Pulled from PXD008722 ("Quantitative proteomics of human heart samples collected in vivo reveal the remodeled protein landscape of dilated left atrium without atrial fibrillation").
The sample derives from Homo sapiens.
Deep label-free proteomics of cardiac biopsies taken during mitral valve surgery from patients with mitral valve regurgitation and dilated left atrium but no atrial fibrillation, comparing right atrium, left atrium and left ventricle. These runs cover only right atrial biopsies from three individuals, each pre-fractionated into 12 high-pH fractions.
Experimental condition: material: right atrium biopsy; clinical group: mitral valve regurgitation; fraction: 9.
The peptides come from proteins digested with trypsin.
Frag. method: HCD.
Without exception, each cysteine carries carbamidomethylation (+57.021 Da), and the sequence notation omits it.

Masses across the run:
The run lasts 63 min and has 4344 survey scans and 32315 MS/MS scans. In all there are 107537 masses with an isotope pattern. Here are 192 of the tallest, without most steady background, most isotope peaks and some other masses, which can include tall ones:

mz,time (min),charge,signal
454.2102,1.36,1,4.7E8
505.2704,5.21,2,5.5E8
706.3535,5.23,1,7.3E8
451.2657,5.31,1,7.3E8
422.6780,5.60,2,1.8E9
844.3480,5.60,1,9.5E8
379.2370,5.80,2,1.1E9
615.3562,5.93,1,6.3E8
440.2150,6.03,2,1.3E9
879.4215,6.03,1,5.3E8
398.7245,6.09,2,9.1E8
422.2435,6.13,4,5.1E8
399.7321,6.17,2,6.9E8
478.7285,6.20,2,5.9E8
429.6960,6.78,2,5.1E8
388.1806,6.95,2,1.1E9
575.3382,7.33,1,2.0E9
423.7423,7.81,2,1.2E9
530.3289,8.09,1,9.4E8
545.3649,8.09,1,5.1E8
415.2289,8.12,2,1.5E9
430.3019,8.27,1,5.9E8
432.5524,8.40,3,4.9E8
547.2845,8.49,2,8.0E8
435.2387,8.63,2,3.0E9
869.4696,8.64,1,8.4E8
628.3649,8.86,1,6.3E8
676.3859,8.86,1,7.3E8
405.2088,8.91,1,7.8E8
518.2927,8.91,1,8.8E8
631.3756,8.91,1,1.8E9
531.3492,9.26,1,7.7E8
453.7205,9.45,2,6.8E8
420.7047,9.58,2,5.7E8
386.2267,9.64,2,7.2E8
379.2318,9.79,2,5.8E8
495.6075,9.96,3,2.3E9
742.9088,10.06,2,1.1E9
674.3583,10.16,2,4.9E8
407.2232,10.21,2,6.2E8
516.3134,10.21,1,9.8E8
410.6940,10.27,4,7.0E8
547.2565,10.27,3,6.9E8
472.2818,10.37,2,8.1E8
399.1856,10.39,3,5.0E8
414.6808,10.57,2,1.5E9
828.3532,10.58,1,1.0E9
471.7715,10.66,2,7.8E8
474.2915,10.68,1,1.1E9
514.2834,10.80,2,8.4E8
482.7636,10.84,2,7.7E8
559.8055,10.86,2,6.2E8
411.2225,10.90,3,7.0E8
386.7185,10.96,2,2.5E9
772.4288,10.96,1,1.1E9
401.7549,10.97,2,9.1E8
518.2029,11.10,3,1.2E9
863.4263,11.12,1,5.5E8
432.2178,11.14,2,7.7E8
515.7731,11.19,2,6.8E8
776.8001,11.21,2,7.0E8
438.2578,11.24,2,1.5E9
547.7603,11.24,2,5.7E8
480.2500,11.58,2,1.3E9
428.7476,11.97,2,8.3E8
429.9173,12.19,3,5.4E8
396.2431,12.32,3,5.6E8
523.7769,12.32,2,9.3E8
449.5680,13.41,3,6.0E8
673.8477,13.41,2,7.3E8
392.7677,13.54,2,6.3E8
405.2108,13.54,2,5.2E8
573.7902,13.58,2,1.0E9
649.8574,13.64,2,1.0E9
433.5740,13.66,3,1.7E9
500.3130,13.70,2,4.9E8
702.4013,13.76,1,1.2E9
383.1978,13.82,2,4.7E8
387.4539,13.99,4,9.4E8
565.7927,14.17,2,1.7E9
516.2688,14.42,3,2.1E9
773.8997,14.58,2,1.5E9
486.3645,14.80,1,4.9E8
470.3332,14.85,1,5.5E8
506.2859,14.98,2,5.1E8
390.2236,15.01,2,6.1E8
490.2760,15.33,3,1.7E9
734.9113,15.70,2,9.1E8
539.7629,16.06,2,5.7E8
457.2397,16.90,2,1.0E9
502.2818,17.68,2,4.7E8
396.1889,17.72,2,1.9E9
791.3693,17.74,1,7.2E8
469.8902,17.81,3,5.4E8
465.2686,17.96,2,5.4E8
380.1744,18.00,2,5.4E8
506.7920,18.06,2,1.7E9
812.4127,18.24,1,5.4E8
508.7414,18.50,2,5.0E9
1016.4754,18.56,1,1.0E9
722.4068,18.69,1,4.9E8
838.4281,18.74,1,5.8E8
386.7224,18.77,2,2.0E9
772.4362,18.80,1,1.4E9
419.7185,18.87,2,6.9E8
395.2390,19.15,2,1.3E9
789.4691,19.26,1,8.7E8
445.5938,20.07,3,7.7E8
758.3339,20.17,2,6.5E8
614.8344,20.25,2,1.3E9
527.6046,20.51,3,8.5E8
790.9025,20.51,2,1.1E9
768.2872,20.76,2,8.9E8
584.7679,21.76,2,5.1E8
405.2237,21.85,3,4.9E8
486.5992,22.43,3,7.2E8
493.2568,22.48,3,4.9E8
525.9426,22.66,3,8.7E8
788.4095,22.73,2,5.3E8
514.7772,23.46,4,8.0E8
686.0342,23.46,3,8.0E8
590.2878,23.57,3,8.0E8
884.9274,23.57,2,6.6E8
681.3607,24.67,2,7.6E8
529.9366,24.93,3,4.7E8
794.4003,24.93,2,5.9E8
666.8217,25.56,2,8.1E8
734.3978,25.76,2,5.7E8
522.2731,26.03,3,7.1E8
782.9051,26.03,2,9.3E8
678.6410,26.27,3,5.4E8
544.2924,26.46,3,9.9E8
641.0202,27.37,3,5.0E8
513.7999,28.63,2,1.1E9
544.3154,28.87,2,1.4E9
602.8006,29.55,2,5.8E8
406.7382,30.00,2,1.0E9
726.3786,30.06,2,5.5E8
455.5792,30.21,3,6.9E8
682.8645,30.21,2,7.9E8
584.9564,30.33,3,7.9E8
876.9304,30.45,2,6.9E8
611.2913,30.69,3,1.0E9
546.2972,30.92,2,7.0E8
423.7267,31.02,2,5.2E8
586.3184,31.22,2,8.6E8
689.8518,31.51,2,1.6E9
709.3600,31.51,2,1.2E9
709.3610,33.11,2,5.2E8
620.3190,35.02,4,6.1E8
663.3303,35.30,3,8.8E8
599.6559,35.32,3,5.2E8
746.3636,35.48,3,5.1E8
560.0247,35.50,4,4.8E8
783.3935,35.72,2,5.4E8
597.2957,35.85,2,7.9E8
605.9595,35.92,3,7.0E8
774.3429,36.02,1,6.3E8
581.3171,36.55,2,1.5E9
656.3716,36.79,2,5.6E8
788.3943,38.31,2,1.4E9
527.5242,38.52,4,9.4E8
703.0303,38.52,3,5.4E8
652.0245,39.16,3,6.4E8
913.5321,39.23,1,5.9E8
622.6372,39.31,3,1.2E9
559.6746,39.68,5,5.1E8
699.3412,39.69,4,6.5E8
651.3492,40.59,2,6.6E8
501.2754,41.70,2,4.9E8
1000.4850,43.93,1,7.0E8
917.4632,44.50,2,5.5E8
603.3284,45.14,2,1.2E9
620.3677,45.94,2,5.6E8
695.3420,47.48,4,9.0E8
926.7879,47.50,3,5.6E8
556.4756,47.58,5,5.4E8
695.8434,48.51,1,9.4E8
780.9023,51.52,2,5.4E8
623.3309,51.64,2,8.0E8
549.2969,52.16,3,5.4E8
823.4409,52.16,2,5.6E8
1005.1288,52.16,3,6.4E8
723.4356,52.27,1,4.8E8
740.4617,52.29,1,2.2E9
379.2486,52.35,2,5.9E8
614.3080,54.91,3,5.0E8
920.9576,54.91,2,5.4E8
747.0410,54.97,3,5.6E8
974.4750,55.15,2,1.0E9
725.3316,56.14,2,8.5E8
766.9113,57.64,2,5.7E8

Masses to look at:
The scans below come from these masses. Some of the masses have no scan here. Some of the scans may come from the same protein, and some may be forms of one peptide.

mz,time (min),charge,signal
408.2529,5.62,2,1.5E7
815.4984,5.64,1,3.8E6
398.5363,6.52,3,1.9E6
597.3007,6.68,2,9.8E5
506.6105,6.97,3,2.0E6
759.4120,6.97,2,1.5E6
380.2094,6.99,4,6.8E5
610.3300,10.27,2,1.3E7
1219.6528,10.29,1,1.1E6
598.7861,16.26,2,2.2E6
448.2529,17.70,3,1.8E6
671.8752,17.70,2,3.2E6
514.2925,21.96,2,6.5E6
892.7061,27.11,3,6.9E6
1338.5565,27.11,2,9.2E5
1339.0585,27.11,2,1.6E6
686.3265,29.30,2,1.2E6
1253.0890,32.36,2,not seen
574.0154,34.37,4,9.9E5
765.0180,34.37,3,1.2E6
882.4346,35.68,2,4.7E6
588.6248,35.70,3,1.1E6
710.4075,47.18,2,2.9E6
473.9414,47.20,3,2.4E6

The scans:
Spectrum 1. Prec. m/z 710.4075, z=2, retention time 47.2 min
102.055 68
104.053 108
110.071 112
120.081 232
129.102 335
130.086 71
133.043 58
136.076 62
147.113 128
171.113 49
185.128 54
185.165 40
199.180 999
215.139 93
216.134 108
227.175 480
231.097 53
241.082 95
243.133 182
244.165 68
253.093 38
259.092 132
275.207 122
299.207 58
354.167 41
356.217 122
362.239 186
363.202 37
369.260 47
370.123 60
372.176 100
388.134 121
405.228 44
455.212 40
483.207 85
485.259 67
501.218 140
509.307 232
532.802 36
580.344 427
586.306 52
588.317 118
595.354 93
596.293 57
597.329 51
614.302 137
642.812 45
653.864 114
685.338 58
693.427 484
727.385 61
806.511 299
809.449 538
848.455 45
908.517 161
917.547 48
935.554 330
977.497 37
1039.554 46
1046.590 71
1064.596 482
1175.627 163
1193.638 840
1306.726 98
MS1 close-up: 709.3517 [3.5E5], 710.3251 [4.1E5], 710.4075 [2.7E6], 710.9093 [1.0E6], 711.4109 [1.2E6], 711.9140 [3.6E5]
Annotation: 147.113 is y1 | 275.207 is y2 | 362.239 is y3 | 509.307 is y4 | 580.344 is y5 | 693.427 is y6 | 806.511 is y7 | 935.554 is y8 | 1064.596 is y9 | 532.802 is y9 2+ | 1193.638 is y10 | 1306.726 is y11 | 653.864 is y11 2+ | 227.175 is b2 | 356.217 is b3 | 485.259 is b4 | 614.302 is b5 | 727.385 is b6 | 129.102 is y1-H2O | 130.086 is y1-NH3 | 917.547 is y8-H2O | 1046.590 is y9-H2O | 1175.627 is y10-H2O | 588.317 is y10-H2O 2+ | 596.293 is b5-H2O | 199.180 is a2 | 586.306 is a5 | 185.128 is int(IA) | 215.139 is int(LE-CO) | 216.134 is int(SK) | 231.097 is int(EE-CO) | 241.082 is int(EE-H2O) | 243.133 is int(LE) | 259.092 is int(EE) | 354.167 is int(LEE-H2O) | 363.202 is int(FSK) | 370.123 is int(EEE-H2O) | 372.176 is int(LEE) | 388.134 is int(EEE) | 501.218 is int(LEEE) | 102.055 is E immonium | 120.081 is F immonium
Match: LLEEEIIAFSKK (confidence 0.99)
Source protein: Septin-10 (SEPTIN10, Q9P0V9)

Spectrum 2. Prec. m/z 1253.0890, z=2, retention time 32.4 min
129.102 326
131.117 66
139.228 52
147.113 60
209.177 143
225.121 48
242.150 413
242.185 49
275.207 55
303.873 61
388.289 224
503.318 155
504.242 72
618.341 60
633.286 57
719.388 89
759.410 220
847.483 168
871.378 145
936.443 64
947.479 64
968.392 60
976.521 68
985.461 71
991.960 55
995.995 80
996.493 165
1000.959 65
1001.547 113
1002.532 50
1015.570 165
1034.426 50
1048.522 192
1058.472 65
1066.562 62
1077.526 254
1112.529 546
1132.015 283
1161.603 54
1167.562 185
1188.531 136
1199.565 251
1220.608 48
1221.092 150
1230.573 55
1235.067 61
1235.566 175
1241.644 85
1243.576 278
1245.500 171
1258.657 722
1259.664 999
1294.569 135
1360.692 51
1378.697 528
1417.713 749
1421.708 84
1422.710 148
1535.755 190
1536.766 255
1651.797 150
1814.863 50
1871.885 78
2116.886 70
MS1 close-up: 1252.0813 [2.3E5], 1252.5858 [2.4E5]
Annotation: 147.113 is y1 | 275.207 is y2 | 388.289 is y3 | 503.318 is y4 | 618.341 is y5 | 719.388 is y6 | 847.483 is y7 | 976.521 is y8 | 1161.603 is y10 | 1258.657 is y11 | 1421.708 is y12 | 1535.755 is y13 | 242.150 is b2 | 504.242 is b4 | 633.286 is b5 | 968.392 is b8 | 1245.500 is b10 | 129.102 is y1-H2O | 1241.644 is y11-NH3 | 991.960 is y17-NH3 2+ | 225.121 is b2-NH3 | 1243.576 is prec-NH3 2+ | 1259.664 is y11 isotope | 1422.710 is y12 isotope | 1536.766 is y13 isotope
Match: IQFDEGYDNYPGQEKTDDLKK via the M+2 peak (confidence 0.99)
Source protein: Small ribosomal subunit protein mS31 (MRPS31, Q92665)

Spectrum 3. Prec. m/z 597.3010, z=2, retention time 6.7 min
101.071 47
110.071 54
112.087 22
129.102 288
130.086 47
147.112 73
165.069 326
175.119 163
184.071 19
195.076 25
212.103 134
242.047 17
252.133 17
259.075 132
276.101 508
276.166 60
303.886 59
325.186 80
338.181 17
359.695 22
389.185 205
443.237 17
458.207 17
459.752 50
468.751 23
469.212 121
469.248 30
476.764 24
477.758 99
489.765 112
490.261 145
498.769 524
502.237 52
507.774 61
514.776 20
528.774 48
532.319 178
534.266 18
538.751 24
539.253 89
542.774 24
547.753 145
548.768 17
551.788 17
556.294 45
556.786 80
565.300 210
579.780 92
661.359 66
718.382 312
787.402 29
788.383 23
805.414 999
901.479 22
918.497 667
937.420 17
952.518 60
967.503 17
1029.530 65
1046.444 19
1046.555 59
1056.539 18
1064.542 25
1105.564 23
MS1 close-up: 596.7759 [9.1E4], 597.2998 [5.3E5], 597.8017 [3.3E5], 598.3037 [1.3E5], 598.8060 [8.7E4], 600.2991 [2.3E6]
Annotation: 175.119 is y1 | 276.166 is y2 | 532.319 is y5 | 661.359 is y6 | 718.382 is y7 | 359.695 is y7 2+ | 805.414 is y8 | 918.497 is y9 | 459.752 is y9 2+ | 1046.555 is y10 | 276.101 is b2 | 389.185 is b3 | 787.402 is y8-H2O | 788.383 is y8-NH3 | 901.479 is y9-NH3 | 1029.530 is y10-NH3 | 514.776 is y10-H2O 2+ | 212.103 is b2-CH4SO | 259.075 is b2-NH3 | 325.186 is b3-CH4SO | 458.207 is b4-H2O | 565.300 is prec-CH4SO 2+ | 101.071 is Q immonium | 112.087 is R-NH3 immonium
Match: M(+15.99)QLSGEGAKTR (confidence 0.99)
Source protein: Mitochondrial 2-oxoglutarate/malate carrier protein (SLC25A11, Q02978)

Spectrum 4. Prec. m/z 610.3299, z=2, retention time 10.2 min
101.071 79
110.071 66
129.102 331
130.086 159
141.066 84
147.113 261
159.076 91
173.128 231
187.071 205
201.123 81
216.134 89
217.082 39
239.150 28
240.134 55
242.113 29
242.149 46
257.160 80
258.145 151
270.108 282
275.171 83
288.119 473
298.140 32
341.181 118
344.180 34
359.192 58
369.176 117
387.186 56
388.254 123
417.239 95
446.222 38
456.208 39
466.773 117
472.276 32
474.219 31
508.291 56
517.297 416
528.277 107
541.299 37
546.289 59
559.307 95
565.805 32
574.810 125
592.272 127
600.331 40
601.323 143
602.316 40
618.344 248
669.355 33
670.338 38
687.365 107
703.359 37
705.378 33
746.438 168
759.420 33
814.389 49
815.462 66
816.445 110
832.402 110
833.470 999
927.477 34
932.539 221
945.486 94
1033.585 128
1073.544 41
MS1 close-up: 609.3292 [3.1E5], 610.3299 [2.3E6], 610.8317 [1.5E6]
Annotation: 147.113 is y1 | 275.171 is y2 | 388.254 is y3 | 517.297 is y4 | 618.344 is y5 | 746.438 is y6 | 833.470 is y7 | 417.239 is y7 2+ | 932.539 is y8 | 466.773 is y8 2+ | 1033.585 is y9 | 574.810 is y10 2+ | 187.071 is b2 | 288.119 is b3 | 387.186 is b4 | 474.219 is b5 | 602.316 is b6 | 703.359 is b7 | 832.402 is b8 | 945.486 is b9 | 1073.544 is b10 | 129.102 is y1-H2O | 130.086 is y1-NH3 | 257.160 is y2-H2O | 258.145 is y2-NH3 | 600.331 is y5-H2O | 815.462 is y7-H2O | 816.445 is y7-NH3 | 508.291 is y9-H2O 2+ | 565.805 is y10-H2O 2+ | 270.108 is b3-H2O | 369.176 is b4-H2O | 456.208 is b5-H2O | 814.389 is b8-H2O | 927.477 is b9-H2O | 159.076 is a2 | 359.192 is a4 | 446.222 is a5 | 601.323 is prec-H2O 2+ | 173.128 is int(TV-CO) | 201.123 is int(TV) | 216.134 is int(SK) | 217.082 is int(DT) | 242.149 is int(LQ) | 344.180 is int(TEL) | 472.276 is int(KTEL) | 101.071 is Q immonium
Match: ADTVSKTELQK (confidence 0.99)
Source protein: Septin-10 (SEPTIN10, Q9P0V9)

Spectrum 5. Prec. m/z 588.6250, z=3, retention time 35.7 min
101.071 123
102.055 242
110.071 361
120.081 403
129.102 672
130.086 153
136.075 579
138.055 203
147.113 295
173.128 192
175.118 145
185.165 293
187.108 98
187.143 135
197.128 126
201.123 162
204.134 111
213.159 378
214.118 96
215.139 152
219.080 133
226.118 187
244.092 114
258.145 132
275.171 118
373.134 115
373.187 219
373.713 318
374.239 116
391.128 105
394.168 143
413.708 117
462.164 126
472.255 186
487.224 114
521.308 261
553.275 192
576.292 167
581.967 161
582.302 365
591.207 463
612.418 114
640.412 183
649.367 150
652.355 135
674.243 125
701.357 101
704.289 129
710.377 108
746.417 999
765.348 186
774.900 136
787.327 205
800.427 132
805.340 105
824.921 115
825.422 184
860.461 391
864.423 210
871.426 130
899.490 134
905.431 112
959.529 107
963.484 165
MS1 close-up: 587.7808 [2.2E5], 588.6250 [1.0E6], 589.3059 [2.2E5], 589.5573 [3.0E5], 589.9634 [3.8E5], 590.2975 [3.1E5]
Annotation: 147.113 is y1 | 275.171 is y2 | 374.239 is y3 | 521.308 is y4 | 649.367 is y5 | 746.417 is y6 | 373.713 is y6 2+ | 860.461 is y7 | 959.529 is y8 | 219.080 is b2 | 462.164 is b4 | 591.207 is b5 | 704.289 is b6 | 805.340 is b7 | 129.102 is y1-H2O | 130.086 is y1-NH3 | 258.145 is y2-NH3 | 787.327 is b7-H2O | 373.134 is int(DQE) | 373.187 is int(PQF) | 391.128 is int(M(+15.99)DQ) | 472.255 is int(PQFV) | 101.071 is Q immonium | 102.055 is E immonium | 120.081 is F immonium
Match: AM(+15.99)DQEITVNPQFVQK (confidence 0.99)
Source protein: COP9 signalosome complex subunit 3 (COPS3, Q9UNS2)

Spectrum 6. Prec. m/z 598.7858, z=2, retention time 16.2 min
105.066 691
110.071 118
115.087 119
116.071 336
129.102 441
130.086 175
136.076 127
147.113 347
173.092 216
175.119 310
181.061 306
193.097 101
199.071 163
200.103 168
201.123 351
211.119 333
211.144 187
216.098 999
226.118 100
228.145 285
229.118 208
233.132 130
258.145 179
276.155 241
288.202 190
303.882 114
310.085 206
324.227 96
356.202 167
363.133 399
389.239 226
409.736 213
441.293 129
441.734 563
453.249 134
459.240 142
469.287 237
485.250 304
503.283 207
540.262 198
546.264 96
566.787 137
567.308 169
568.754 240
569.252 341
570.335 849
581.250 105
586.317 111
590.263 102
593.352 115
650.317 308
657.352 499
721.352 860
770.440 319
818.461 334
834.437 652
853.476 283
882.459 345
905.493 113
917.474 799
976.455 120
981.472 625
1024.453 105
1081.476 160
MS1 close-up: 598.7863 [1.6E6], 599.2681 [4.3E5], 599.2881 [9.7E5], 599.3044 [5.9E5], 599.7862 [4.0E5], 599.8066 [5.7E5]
Annotation: 147.113 is y1 | 276.155 is y2 | 389.239 is y3 | 503.283 is y4 | 650.317 is y5 | 721.352 is y6 | 834.437 is y7 | 981.472 is y8 | 216.098 is b2 | 363.133 is b3 | 129.102 is y1-H2O | 130.086 is y1-NH3 | 258.145 is y2-H2O | 586.317 is y5-CH4SO | 657.352 is y6-CH4SO | 770.440 is y7-CH4SO | 917.474 is y8-CH4SO | 546.264 is y9-H2O 2+ | 199.071 is b2-NH3 | 566.787 is prec-CH4SO 2+
Match: SQM(+15.99)LAM(+15.99)NIEK (confidence 0.99)
Source protein: Eukaryotic translation initiation factor 3 subunit E (EIF3E, P60228)

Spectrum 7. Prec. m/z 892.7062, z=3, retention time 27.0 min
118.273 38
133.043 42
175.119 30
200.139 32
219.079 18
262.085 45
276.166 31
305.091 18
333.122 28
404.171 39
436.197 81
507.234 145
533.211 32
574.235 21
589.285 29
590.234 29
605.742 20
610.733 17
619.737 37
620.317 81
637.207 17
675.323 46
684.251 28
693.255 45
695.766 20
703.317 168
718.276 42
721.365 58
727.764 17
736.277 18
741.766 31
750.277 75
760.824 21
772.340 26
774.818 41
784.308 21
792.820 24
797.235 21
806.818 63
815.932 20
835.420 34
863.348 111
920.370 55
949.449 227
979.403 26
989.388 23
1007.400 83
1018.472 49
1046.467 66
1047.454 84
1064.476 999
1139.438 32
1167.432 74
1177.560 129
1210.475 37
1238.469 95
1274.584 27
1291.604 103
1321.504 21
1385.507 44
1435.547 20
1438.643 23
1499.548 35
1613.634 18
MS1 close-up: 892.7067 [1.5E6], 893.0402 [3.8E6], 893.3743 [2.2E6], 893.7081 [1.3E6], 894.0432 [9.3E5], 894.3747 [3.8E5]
Annotation: 175.119 is y1 | 276.166 is y2 | 436.197 is y3 | 507.234 is y4 | 620.317 is y5 | 721.365 is y6 | 949.449 is y9 | 1064.476 is y10 | 1177.560 is y11 | 589.285 is y11 2+ | 1291.604 is y12 | 1438.643 is y13 | 404.171 is b3 | 533.211 is b4 | 590.234 is b5 | 703.317 is b6 | 863.348 is b7 | 920.370 is b8 | 1007.400 is b9 | 1167.432 is b10 | 1238.469 is b11 | 619.737 is b11 2+ | 1385.507 is b12 | 693.255 is b12 2+ | 1499.548 is b13 | 750.277 is b13 2+ | 806.818 is b14 2+ | 1046.467 is y10-H2O | 1047.454 is y10-NH3 | 1274.584 is y12-NH3 | 989.388 is b9-H2O | 610.733 is b11-H2O 2+ | 1321.504 is b12-CH4SO | 684.251 is b12-H2O 2+ | 1435.547 is b13-CH4SO | 741.766 is b13-NH3 2+ | 675.323 is a6 | 979.403 is a9 | 1139.438 is a10 | 1210.475 is a11 | 219.079 is int(AM(+15.99)) | 262.085 is int(M(+15.99)N) | 305.091 is int(CGS) | 333.122 is int(AM(+15.99)N) | 133.043 is C(cam) immonium
Match: SCREGICGSCAM(+15.99)NIN(+0.98)GGNTLACTR (confidence 0.99)
Source protein: Succinate dehydrogenase [ubiquinone] iron-sulfur subunit, mitochondrial (SDHB, P21912)

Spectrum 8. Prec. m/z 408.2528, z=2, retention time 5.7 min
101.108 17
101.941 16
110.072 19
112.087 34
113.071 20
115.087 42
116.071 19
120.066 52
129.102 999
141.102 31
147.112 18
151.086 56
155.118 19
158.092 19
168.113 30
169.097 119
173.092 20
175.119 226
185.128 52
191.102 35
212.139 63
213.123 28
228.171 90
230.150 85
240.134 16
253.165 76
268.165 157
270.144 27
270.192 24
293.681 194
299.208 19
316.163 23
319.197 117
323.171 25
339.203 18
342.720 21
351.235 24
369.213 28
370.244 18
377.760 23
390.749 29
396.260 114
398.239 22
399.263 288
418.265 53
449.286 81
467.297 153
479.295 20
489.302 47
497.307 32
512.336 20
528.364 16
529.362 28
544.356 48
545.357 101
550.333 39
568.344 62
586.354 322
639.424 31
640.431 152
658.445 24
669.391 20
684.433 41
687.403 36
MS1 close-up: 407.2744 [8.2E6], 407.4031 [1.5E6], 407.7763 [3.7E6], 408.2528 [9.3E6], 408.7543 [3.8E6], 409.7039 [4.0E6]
Annotation: 120.066 is y1 | 191.102 is y2 | 319.197 is y3 | 418.265 is y4 | 489.302 is y5 | 586.354 is y6 | 293.681 is y6 2+ | 687.403 is y7 | 230.150 is b2 | 398.239 is b4 | 497.307 is b5 | 173.092 is y2-H2O | 568.344 is y6-H2O | 669.391 is y7-H2O | 212.139 is b2-H2O | 213.123 is b2-NH3 | 479.295 is b5-H2O | 101.108 is a1 | 299.208 is a3 | 370.244 is a4 | 268.165 is int(PAV) | 270.144 is int(TPA) | 369.213 is int(TPAV) | 396.260 is int(PAVK) | 467.297 is int(PAVKA)
Match: KTPAVKAT (confidence 0.99)
Source protein: ATP synthase F(0) complex subunit k, mitochondrial (ATP5MK, Q96IX5)

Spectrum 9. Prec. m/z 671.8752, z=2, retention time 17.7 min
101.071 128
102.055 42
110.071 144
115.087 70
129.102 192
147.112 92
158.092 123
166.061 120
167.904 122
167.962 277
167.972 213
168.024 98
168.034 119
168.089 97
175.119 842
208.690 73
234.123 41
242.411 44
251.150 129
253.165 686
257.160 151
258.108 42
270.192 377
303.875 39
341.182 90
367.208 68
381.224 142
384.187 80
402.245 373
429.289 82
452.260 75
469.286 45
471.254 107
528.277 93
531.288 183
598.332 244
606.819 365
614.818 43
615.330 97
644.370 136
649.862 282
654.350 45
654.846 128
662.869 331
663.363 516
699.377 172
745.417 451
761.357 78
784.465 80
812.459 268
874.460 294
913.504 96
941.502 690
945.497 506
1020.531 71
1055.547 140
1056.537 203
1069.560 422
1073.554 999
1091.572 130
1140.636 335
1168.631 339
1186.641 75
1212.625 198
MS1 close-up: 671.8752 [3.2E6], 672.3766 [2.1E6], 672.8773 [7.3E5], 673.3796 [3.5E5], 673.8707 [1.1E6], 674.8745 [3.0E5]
Annotation: 175.119 is y1 | 402.245 is y3 | 531.288 is y4 | 644.370 is y5 | 745.417 is y6 | 874.460 is y7 | 945.497 is y8 | 1073.554 is y9 | 615.330 is y10 2+ | 270.192 is b2 | 469.286 is b4 | 598.332 is b5 | 699.377 is b6 | 812.459 is b7 | 941.502 is b8 | 471.254 is b8 2+ | 1069.560 is b9 | 1168.631 is b10 | 158.092 is y1-NH3 | 257.160 is y2-NH3 | 1055.547 is y9-H2O | 1056.537 is y9-NH3 | 528.277 is y9-H2O 2+ | 1212.625 is y10-NH3 | 606.819 is y10-NH3 2+ | 253.165 is b2-NH3 | 381.224 is b3-NH3 | 452.260 is b4-NH3 | 341.182 is b6-H2O 2+ | 784.465 is a7 | 913.504 is a8 | 1140.636 is a10 | 662.869 is prec-H2O 2+ | 663.363 is prec-NH3 2+ | 258.108 is int(EQ) | 101.071 is Q immonium | 102.055 is E immonium
Match: IRQAETLEQVR (confidence 0.99)
Source protein: Rab GTPase-binding effector protein 2 (RABEP2, Q9H5N1)

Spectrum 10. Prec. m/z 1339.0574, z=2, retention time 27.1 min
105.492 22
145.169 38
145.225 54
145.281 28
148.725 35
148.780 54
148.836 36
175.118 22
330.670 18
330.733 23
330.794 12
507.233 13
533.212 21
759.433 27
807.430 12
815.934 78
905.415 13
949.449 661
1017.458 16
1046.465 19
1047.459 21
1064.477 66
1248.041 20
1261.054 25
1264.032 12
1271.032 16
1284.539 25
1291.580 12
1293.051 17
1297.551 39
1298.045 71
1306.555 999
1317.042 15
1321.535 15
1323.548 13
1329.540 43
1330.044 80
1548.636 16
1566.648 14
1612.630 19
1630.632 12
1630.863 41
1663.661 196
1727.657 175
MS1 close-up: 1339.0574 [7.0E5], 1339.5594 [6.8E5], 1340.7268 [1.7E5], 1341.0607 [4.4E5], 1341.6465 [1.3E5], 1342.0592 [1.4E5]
Annotation: 175.118 is y1 | 507.233 is y4 | 949.449 is y9 | 1064.477 is y10 | 533.212 is b4 | 1612.630 is b14 | 1727.657 is b15 | 1046.465 is y10-H2O | 1047.459 is y10-NH3 | 1548.636 is b14-CH4SO | 1663.661 is b15-CH4SO | 1306.555 is prec-CH4SO 2+ | 1329.540 is prec-H2O 2+ | 1330.044 is prec-NH3 2+
Match: SCREGICGSCAM(+15.99)NIN(+0.98)GGNTLACTR via the M+1 peak (confidence 0.60)
Source protein: Succinate dehydrogenase [ubiquinone] iron-sulfur subunit, mitochondrial (SDHB, P21912), if the peptide is right

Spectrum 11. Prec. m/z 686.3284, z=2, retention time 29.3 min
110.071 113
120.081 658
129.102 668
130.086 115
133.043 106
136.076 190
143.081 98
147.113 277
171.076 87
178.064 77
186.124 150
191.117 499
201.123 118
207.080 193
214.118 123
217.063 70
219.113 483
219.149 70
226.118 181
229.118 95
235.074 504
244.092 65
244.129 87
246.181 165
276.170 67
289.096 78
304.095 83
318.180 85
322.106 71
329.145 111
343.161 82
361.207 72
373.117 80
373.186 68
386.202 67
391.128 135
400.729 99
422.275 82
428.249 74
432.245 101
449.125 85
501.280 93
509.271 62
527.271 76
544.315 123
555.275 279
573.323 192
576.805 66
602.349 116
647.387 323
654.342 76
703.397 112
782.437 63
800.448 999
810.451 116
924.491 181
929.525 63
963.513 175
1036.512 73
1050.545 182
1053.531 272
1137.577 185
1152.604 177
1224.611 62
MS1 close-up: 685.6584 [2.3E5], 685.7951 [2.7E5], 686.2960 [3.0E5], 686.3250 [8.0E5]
Annotation: 147.113 is y1 | 246.181 is y2 | 361.207 is y3 | 432.245 is y4 | 602.349 is y6 | 703.397 is y7 | 800.448 is y8 | 400.729 is y8 2+ | 963.513 is y9 | 1050.545 is y10 | 1137.577 is y11 | 1224.611 is y12 | 235.074 is b2 | 322.106 is b3 | 129.102 is y1-H2O | 130.086 is y1-NH3 | 782.437 is y8-H2O | 171.076 is b2-CH4SO | 217.063 is b2-H2O | 304.095 is b3-H2O | 391.128 is b4-H2O | 207.080 is a2 | 555.275 is int(PTGLAD) | 136.076 is Y immonium
Match: M(+15.99)SSSYPTGLADVK (confidence 0.99)
Source protein: Pro-adrenomedullin (ADM, P35318)
Probably co-isolated: AFVENYPQFKK, 2+, precursor 685.86. Ions: 219.113 is b2 | 318.180 is b3 | 422.275 is y3 | 647.387 is y5 | 810.451 is y6 | 924.491 is y7 | 1053.531 is y8 | 1152.604 is y9

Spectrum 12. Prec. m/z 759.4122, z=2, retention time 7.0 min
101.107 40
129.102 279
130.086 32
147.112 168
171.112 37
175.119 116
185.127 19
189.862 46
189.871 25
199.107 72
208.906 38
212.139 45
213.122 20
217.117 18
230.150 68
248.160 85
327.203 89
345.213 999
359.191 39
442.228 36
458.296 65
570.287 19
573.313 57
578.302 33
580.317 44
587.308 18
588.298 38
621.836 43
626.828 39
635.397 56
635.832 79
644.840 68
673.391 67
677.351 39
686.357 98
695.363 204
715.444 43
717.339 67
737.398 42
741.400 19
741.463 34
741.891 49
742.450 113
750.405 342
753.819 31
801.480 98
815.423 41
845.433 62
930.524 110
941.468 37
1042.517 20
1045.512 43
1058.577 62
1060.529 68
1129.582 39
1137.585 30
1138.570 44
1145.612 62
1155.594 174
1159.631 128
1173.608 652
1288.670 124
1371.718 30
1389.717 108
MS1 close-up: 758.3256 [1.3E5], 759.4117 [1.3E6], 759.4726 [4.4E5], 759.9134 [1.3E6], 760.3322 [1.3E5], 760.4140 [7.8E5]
Annotation: 147.112 is y1 | 248.160 is y2 | 345.213 is y3 | 458.296 is y4 | 673.391 is y6 | 801.480 is y7 | 930.524 is y8 | 1058.577 is y9 | 1159.631 is y10 | 580.317 is y10 2+ | 1288.670 is y11 | 644.840 is y11 2+ | 1389.717 is y12 | 695.363 is y12 2+ | 230.150 is b2 | 359.191 is b3 | 588.298 is b5 | 717.339 is b6 | 845.433 is b7 | 1060.529 is b9 | 1173.608 is b10 | 587.308 is b10 2+ | 635.832 is b11 2+ | 1371.718 is b12 | 686.357 is b12 2+ | 129.102 is y1-H2O | 130.086 is y1-NH3 | 327.203 is y3-H2O | 212.139 is b2-H2O | 213.122 is b2-NH3 | 442.228 is b4-H2O | 570.287 is b5-H2O | 941.468 is b8-H2O | 1042.517 is b9-H2O | 1155.594 is b10-H2O | 578.302 is b10-H2O 2+ | 626.828 is b11-H2O 2+ | 677.351 is b12-H2O 2+ | 101.107 is a1 | 1145.612 is a10 | 750.405 is prec-H2O 2+ | 171.112 is int(PT-CO) | 199.107 is int(PT)
Match: KTETQEKNTLPTK (confidence 0.99)
Source protein: Thymosin beta-10 (TMSB10, P63313)

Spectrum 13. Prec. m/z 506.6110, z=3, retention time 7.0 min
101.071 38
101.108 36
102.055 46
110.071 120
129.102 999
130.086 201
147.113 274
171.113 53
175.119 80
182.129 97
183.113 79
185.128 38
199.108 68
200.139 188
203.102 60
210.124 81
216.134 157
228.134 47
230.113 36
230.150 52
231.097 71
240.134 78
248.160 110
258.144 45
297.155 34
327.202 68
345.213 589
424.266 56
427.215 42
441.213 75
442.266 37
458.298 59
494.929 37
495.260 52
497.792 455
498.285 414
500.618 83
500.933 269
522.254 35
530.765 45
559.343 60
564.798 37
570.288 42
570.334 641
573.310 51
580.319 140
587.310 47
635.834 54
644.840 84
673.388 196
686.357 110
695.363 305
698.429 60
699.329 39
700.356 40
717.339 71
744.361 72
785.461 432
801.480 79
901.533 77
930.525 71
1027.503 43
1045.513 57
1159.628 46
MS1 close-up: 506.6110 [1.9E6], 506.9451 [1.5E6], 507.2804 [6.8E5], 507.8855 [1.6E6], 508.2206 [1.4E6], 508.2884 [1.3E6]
The same neutral mass as scan 12, at another charge and at about the same time. The peaks in common include that scan's y4, y6, y7, y8, y10, y10 2+, y11 2+ and y12 2+.
Annotation: 147.113 is y1 | 248.160 is y2 | 345.213 is y3 | 458.298 is y4 | 559.343 is y5 | 673.388 is y6 | 801.480 is y7 | 930.525 is y8 | 1159.628 is y10 | 580.319 is y10 2+ | 644.840 is y11 2+ | 695.363 is y12 2+ | 230.150 is b2 | 717.339 is b6 | 530.765 is b9 2+ | 587.310 is b10 2+ | 635.834 is b11 2+ | 686.357 is b12 2+ | 129.102 is y1-H2O | 130.086 is y1-NH3 | 327.202 is y3-H2O | 570.288 is b5-H2O | 699.329 is b6-H2O | 522.254 is b9-NH3 2+ | 101.108 is a1 | 500.933 is prec-NH3 3+ | 101.071 is Q immonium | 102.055 is E immonium
Match: KTETQEKNTLPTK (confidence 0.99)
Source protein: Thymosin beta-10 (TMSB10, P63313)

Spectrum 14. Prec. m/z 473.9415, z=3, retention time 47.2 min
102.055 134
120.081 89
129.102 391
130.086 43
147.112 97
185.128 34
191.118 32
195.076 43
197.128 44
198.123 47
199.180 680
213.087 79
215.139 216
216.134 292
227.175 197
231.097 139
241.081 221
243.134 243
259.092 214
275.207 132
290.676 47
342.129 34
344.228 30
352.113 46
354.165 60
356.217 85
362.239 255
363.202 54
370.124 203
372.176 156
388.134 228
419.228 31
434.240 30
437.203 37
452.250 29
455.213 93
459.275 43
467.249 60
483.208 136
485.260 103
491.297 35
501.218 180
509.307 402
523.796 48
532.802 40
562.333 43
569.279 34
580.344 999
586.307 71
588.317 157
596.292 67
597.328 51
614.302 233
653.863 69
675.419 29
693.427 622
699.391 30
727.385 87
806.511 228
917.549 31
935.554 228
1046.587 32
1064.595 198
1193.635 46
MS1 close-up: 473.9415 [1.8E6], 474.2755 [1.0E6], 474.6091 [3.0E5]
The same neutral mass as scan 1, at another charge and at about the same time. Recurring here: that scan's y5, y6, y7, y8, y9, y9 2+, y10 and y11 2+.
Annotation: 147.112 is y1 | 275.207 is y2 | 362.239 is y3 | 509.307 is y4 | 580.344 is y5 | 290.676 is y5 2+ | 693.427 is y6 | 806.511 is y7 | 935.554 is y8 | 1064.595 is y9 | 532.802 is y9 2+ | 1193.635 is y10 | 597.328 is y10 2+ | 653.863 is y11 2+ | 227.175 is b2 | 356.217 is b3 | 485.260 is b4 | 614.302 is b5 | 727.385 is b6 | 129.102 is y1-H2O | 130.086 is y1-NH3 | 344.228 is y3-H2O | 491.297 is y4-H2O | 562.333 is y5-H2O | 675.419 is y6-H2O | 917.549 is y8-H2O | 459.275 is y8-H2O 2+ | 1046.587 is y9-H2O | 523.796 is y9-H2O 2+ | 588.317 is y10-H2O 2+ | 467.249 is b4-H2O | 596.292 is b5-H2O | 199.180 is a2 | 586.307 is a5 | 699.391 is a6 | 185.128 is int(IA) | 198.123 is int(SK-H2O) | 215.139 is int(LE-CO) | 216.134 is int(SK) | 231.097 is int(EE-CO) | 241.081 is int(EE-H2O) | 243.134 is int(LE) | 259.092 is int(EE) | 354.165 is int(LEE-H2O) | 363.202 is int(FSK) | 370.124 is int(EEE-H2O) | 372.176 is int(LEE) | 388.134 is int(EEE) | 419.228 is int(IAFS) | 434.240 is int(AFSK) | 501.218 is int(LEEE) | 102.055 is E immonium | 120.081 is F immonium
Match: LLEEEIIAFSKK (confidence 0.99)
Source protein: Septin-10 (SEPTIN10, Q9P0V9)

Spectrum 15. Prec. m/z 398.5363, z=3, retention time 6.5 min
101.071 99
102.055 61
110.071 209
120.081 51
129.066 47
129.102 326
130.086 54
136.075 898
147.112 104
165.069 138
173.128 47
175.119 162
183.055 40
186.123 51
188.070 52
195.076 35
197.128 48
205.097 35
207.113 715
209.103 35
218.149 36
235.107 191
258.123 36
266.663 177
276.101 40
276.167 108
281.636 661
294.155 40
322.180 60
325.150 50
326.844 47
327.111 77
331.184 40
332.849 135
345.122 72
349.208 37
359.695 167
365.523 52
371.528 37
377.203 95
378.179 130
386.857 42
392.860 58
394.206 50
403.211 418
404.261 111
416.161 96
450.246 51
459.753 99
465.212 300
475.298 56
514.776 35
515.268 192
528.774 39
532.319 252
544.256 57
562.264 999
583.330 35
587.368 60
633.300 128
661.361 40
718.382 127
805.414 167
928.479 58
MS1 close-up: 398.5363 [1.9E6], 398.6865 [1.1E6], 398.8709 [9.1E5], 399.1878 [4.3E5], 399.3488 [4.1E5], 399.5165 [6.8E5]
Same neutral mass as scan 3, in a different charge state and at about the same time. The peaks in common include that scan's y1, y2, y5, y6, y7, y7 2+, y8 and y9 2+.
Annotation: 175.119 is y1 | 276.167 is y2 | 404.261 is y3 | 475.298 is y4 | 532.319 is y5 | 266.663 is y5 2+ | 661.361 is y6 | 331.184 is y6 2+ | 718.382 is y7 | 359.695 is y7 2+ | 805.414 is y8 | 403.211 is y8 2+ | 459.753 is y9 2+ | 276.101 is b2 | 322.180 is y6-H2O 2+ | 394.206 is y8-H2O 2+ | 514.776 is y10-H2O 2+ | 515.268 is y10-NH3 2+ | 377.203 is prec-CH4SO 3+ | 392.860 is prec-NH3 3+ | 101.071 is Q immonium | 102.055 is E immonium
Match: M(+15.99)QLSGEGAKTR (confidence 0.99)
Source protein: Mitochondrial 2-oxoglutarate/malate carrier protein (SLC25A11, Q02978)

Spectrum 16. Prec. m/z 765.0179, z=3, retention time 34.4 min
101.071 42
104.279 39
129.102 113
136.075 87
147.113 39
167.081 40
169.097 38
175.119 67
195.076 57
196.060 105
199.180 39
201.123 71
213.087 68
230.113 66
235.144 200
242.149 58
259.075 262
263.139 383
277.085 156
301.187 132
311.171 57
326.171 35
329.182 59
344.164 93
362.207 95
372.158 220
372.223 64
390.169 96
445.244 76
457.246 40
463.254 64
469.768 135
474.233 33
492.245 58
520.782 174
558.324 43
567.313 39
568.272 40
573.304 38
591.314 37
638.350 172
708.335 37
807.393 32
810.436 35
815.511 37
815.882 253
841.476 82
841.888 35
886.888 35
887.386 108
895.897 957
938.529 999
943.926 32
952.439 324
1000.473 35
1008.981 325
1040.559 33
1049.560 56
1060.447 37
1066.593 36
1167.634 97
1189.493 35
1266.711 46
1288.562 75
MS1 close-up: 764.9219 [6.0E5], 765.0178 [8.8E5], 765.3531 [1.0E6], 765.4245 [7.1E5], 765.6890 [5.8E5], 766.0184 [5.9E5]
Annotation: 175.119 is y1 | 1040.559 is y8 | 520.782 is y8 2+ | 708.335 is y11 2+ | 815.882 is y13 2+ | 895.897 is y14 2+ | 952.439 is y15 2+ | 1008.981 is y16 2+ | 277.085 is b2 | 390.169 is b3 | 886.888 is y14-H2O 2+ | 887.386 is y14-NH3 2+ | 943.926 is y15-NH3 2+ | 1000.473 is y16-NH3 2+ | 213.087 is b2-CH4SO | 259.075 is b2-H2O | 326.171 is b3-CH4SO | 372.158 is b3-H2O | 230.113 is int(QT) | 101.071 is Q immonium
Match: EM(+15.99)LICTNMEDLREQTHTR (confidence 0.90)
Source protein: Septin-10 (SEPTIN10, Q9P0V9)

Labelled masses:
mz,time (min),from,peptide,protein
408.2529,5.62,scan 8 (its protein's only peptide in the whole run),KTPAVKAT,ATP5MK (rests on one peptide)
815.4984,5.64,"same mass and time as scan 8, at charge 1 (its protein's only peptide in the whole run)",KTPAVKAT,ATP5MK (rests on one peptide)
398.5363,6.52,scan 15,M(+15.99)QLSGEGAKTR,SLC25A11
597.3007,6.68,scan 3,M(+15.99)QLSGEGAKTR,SLC25A11
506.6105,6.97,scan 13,KTETQEKNTLPTK,TMSB10
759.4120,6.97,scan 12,KTETQEKNTLPTK,TMSB10
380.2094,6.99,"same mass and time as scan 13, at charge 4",KTETQEKNTLPTK,TMSB10
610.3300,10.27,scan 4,ADTVSKTELQK,SEPTIN10
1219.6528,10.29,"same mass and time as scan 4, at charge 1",ADTVSKTELQK,SEPTIN10
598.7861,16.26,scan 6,SQM(+15.99)LAM(+15.99)NIEK,EIF3E
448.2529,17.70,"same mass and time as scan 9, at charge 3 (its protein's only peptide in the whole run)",IRQAETLEQVR,RABEP2 (rests on one peptide)
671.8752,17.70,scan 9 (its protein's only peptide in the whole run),IRQAETLEQVR,RABEP2 (rests on one peptide)
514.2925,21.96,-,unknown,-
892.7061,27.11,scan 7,SCREGICGSCAM(+15.99)NIN(+0.98)GGNTLACTR,SDHB
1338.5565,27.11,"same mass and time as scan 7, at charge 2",SCREGICGSCAM(+15.99)NIN(+0.98)GGNTLACTR,SDHB
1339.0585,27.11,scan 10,SCREGICGSCAM(+15.99)NIN(+0.98)GGNTLACTR via the M+1 peak (uncertain),"SDHB, if the peptide is right"
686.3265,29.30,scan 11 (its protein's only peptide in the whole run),M(+15.99)SSSYPTGLADVK,ADM (rests on one peptide)
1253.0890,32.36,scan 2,IQFDEGYDNYPGQEKTDDLKK via the M+2 peak,MRPS31
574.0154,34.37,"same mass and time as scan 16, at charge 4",EM(+15.99)LICTNMEDLREQTHTR,SEPTIN10
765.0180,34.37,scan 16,EM(+15.99)LICTNMEDLREQTHTR,SEPTIN10
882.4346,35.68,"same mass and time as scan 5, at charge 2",AM(+15.99)DQEITVNPQFVQK,COPS3
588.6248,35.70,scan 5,AM(+15.99)DQEITVNPQFVQK,COPS3
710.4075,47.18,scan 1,LLEEEIIAFSKK,SEPTIN10
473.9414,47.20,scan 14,LLEEEIIAFSKK,SEPTIN10

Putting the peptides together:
- Scans 1, 4, 14 and 16: 3 peptides of Septin-10 (SEPTIN10, Q9P0V9). These scans cover residues 210-220, 300-317 and 412-423 of its 454 residues.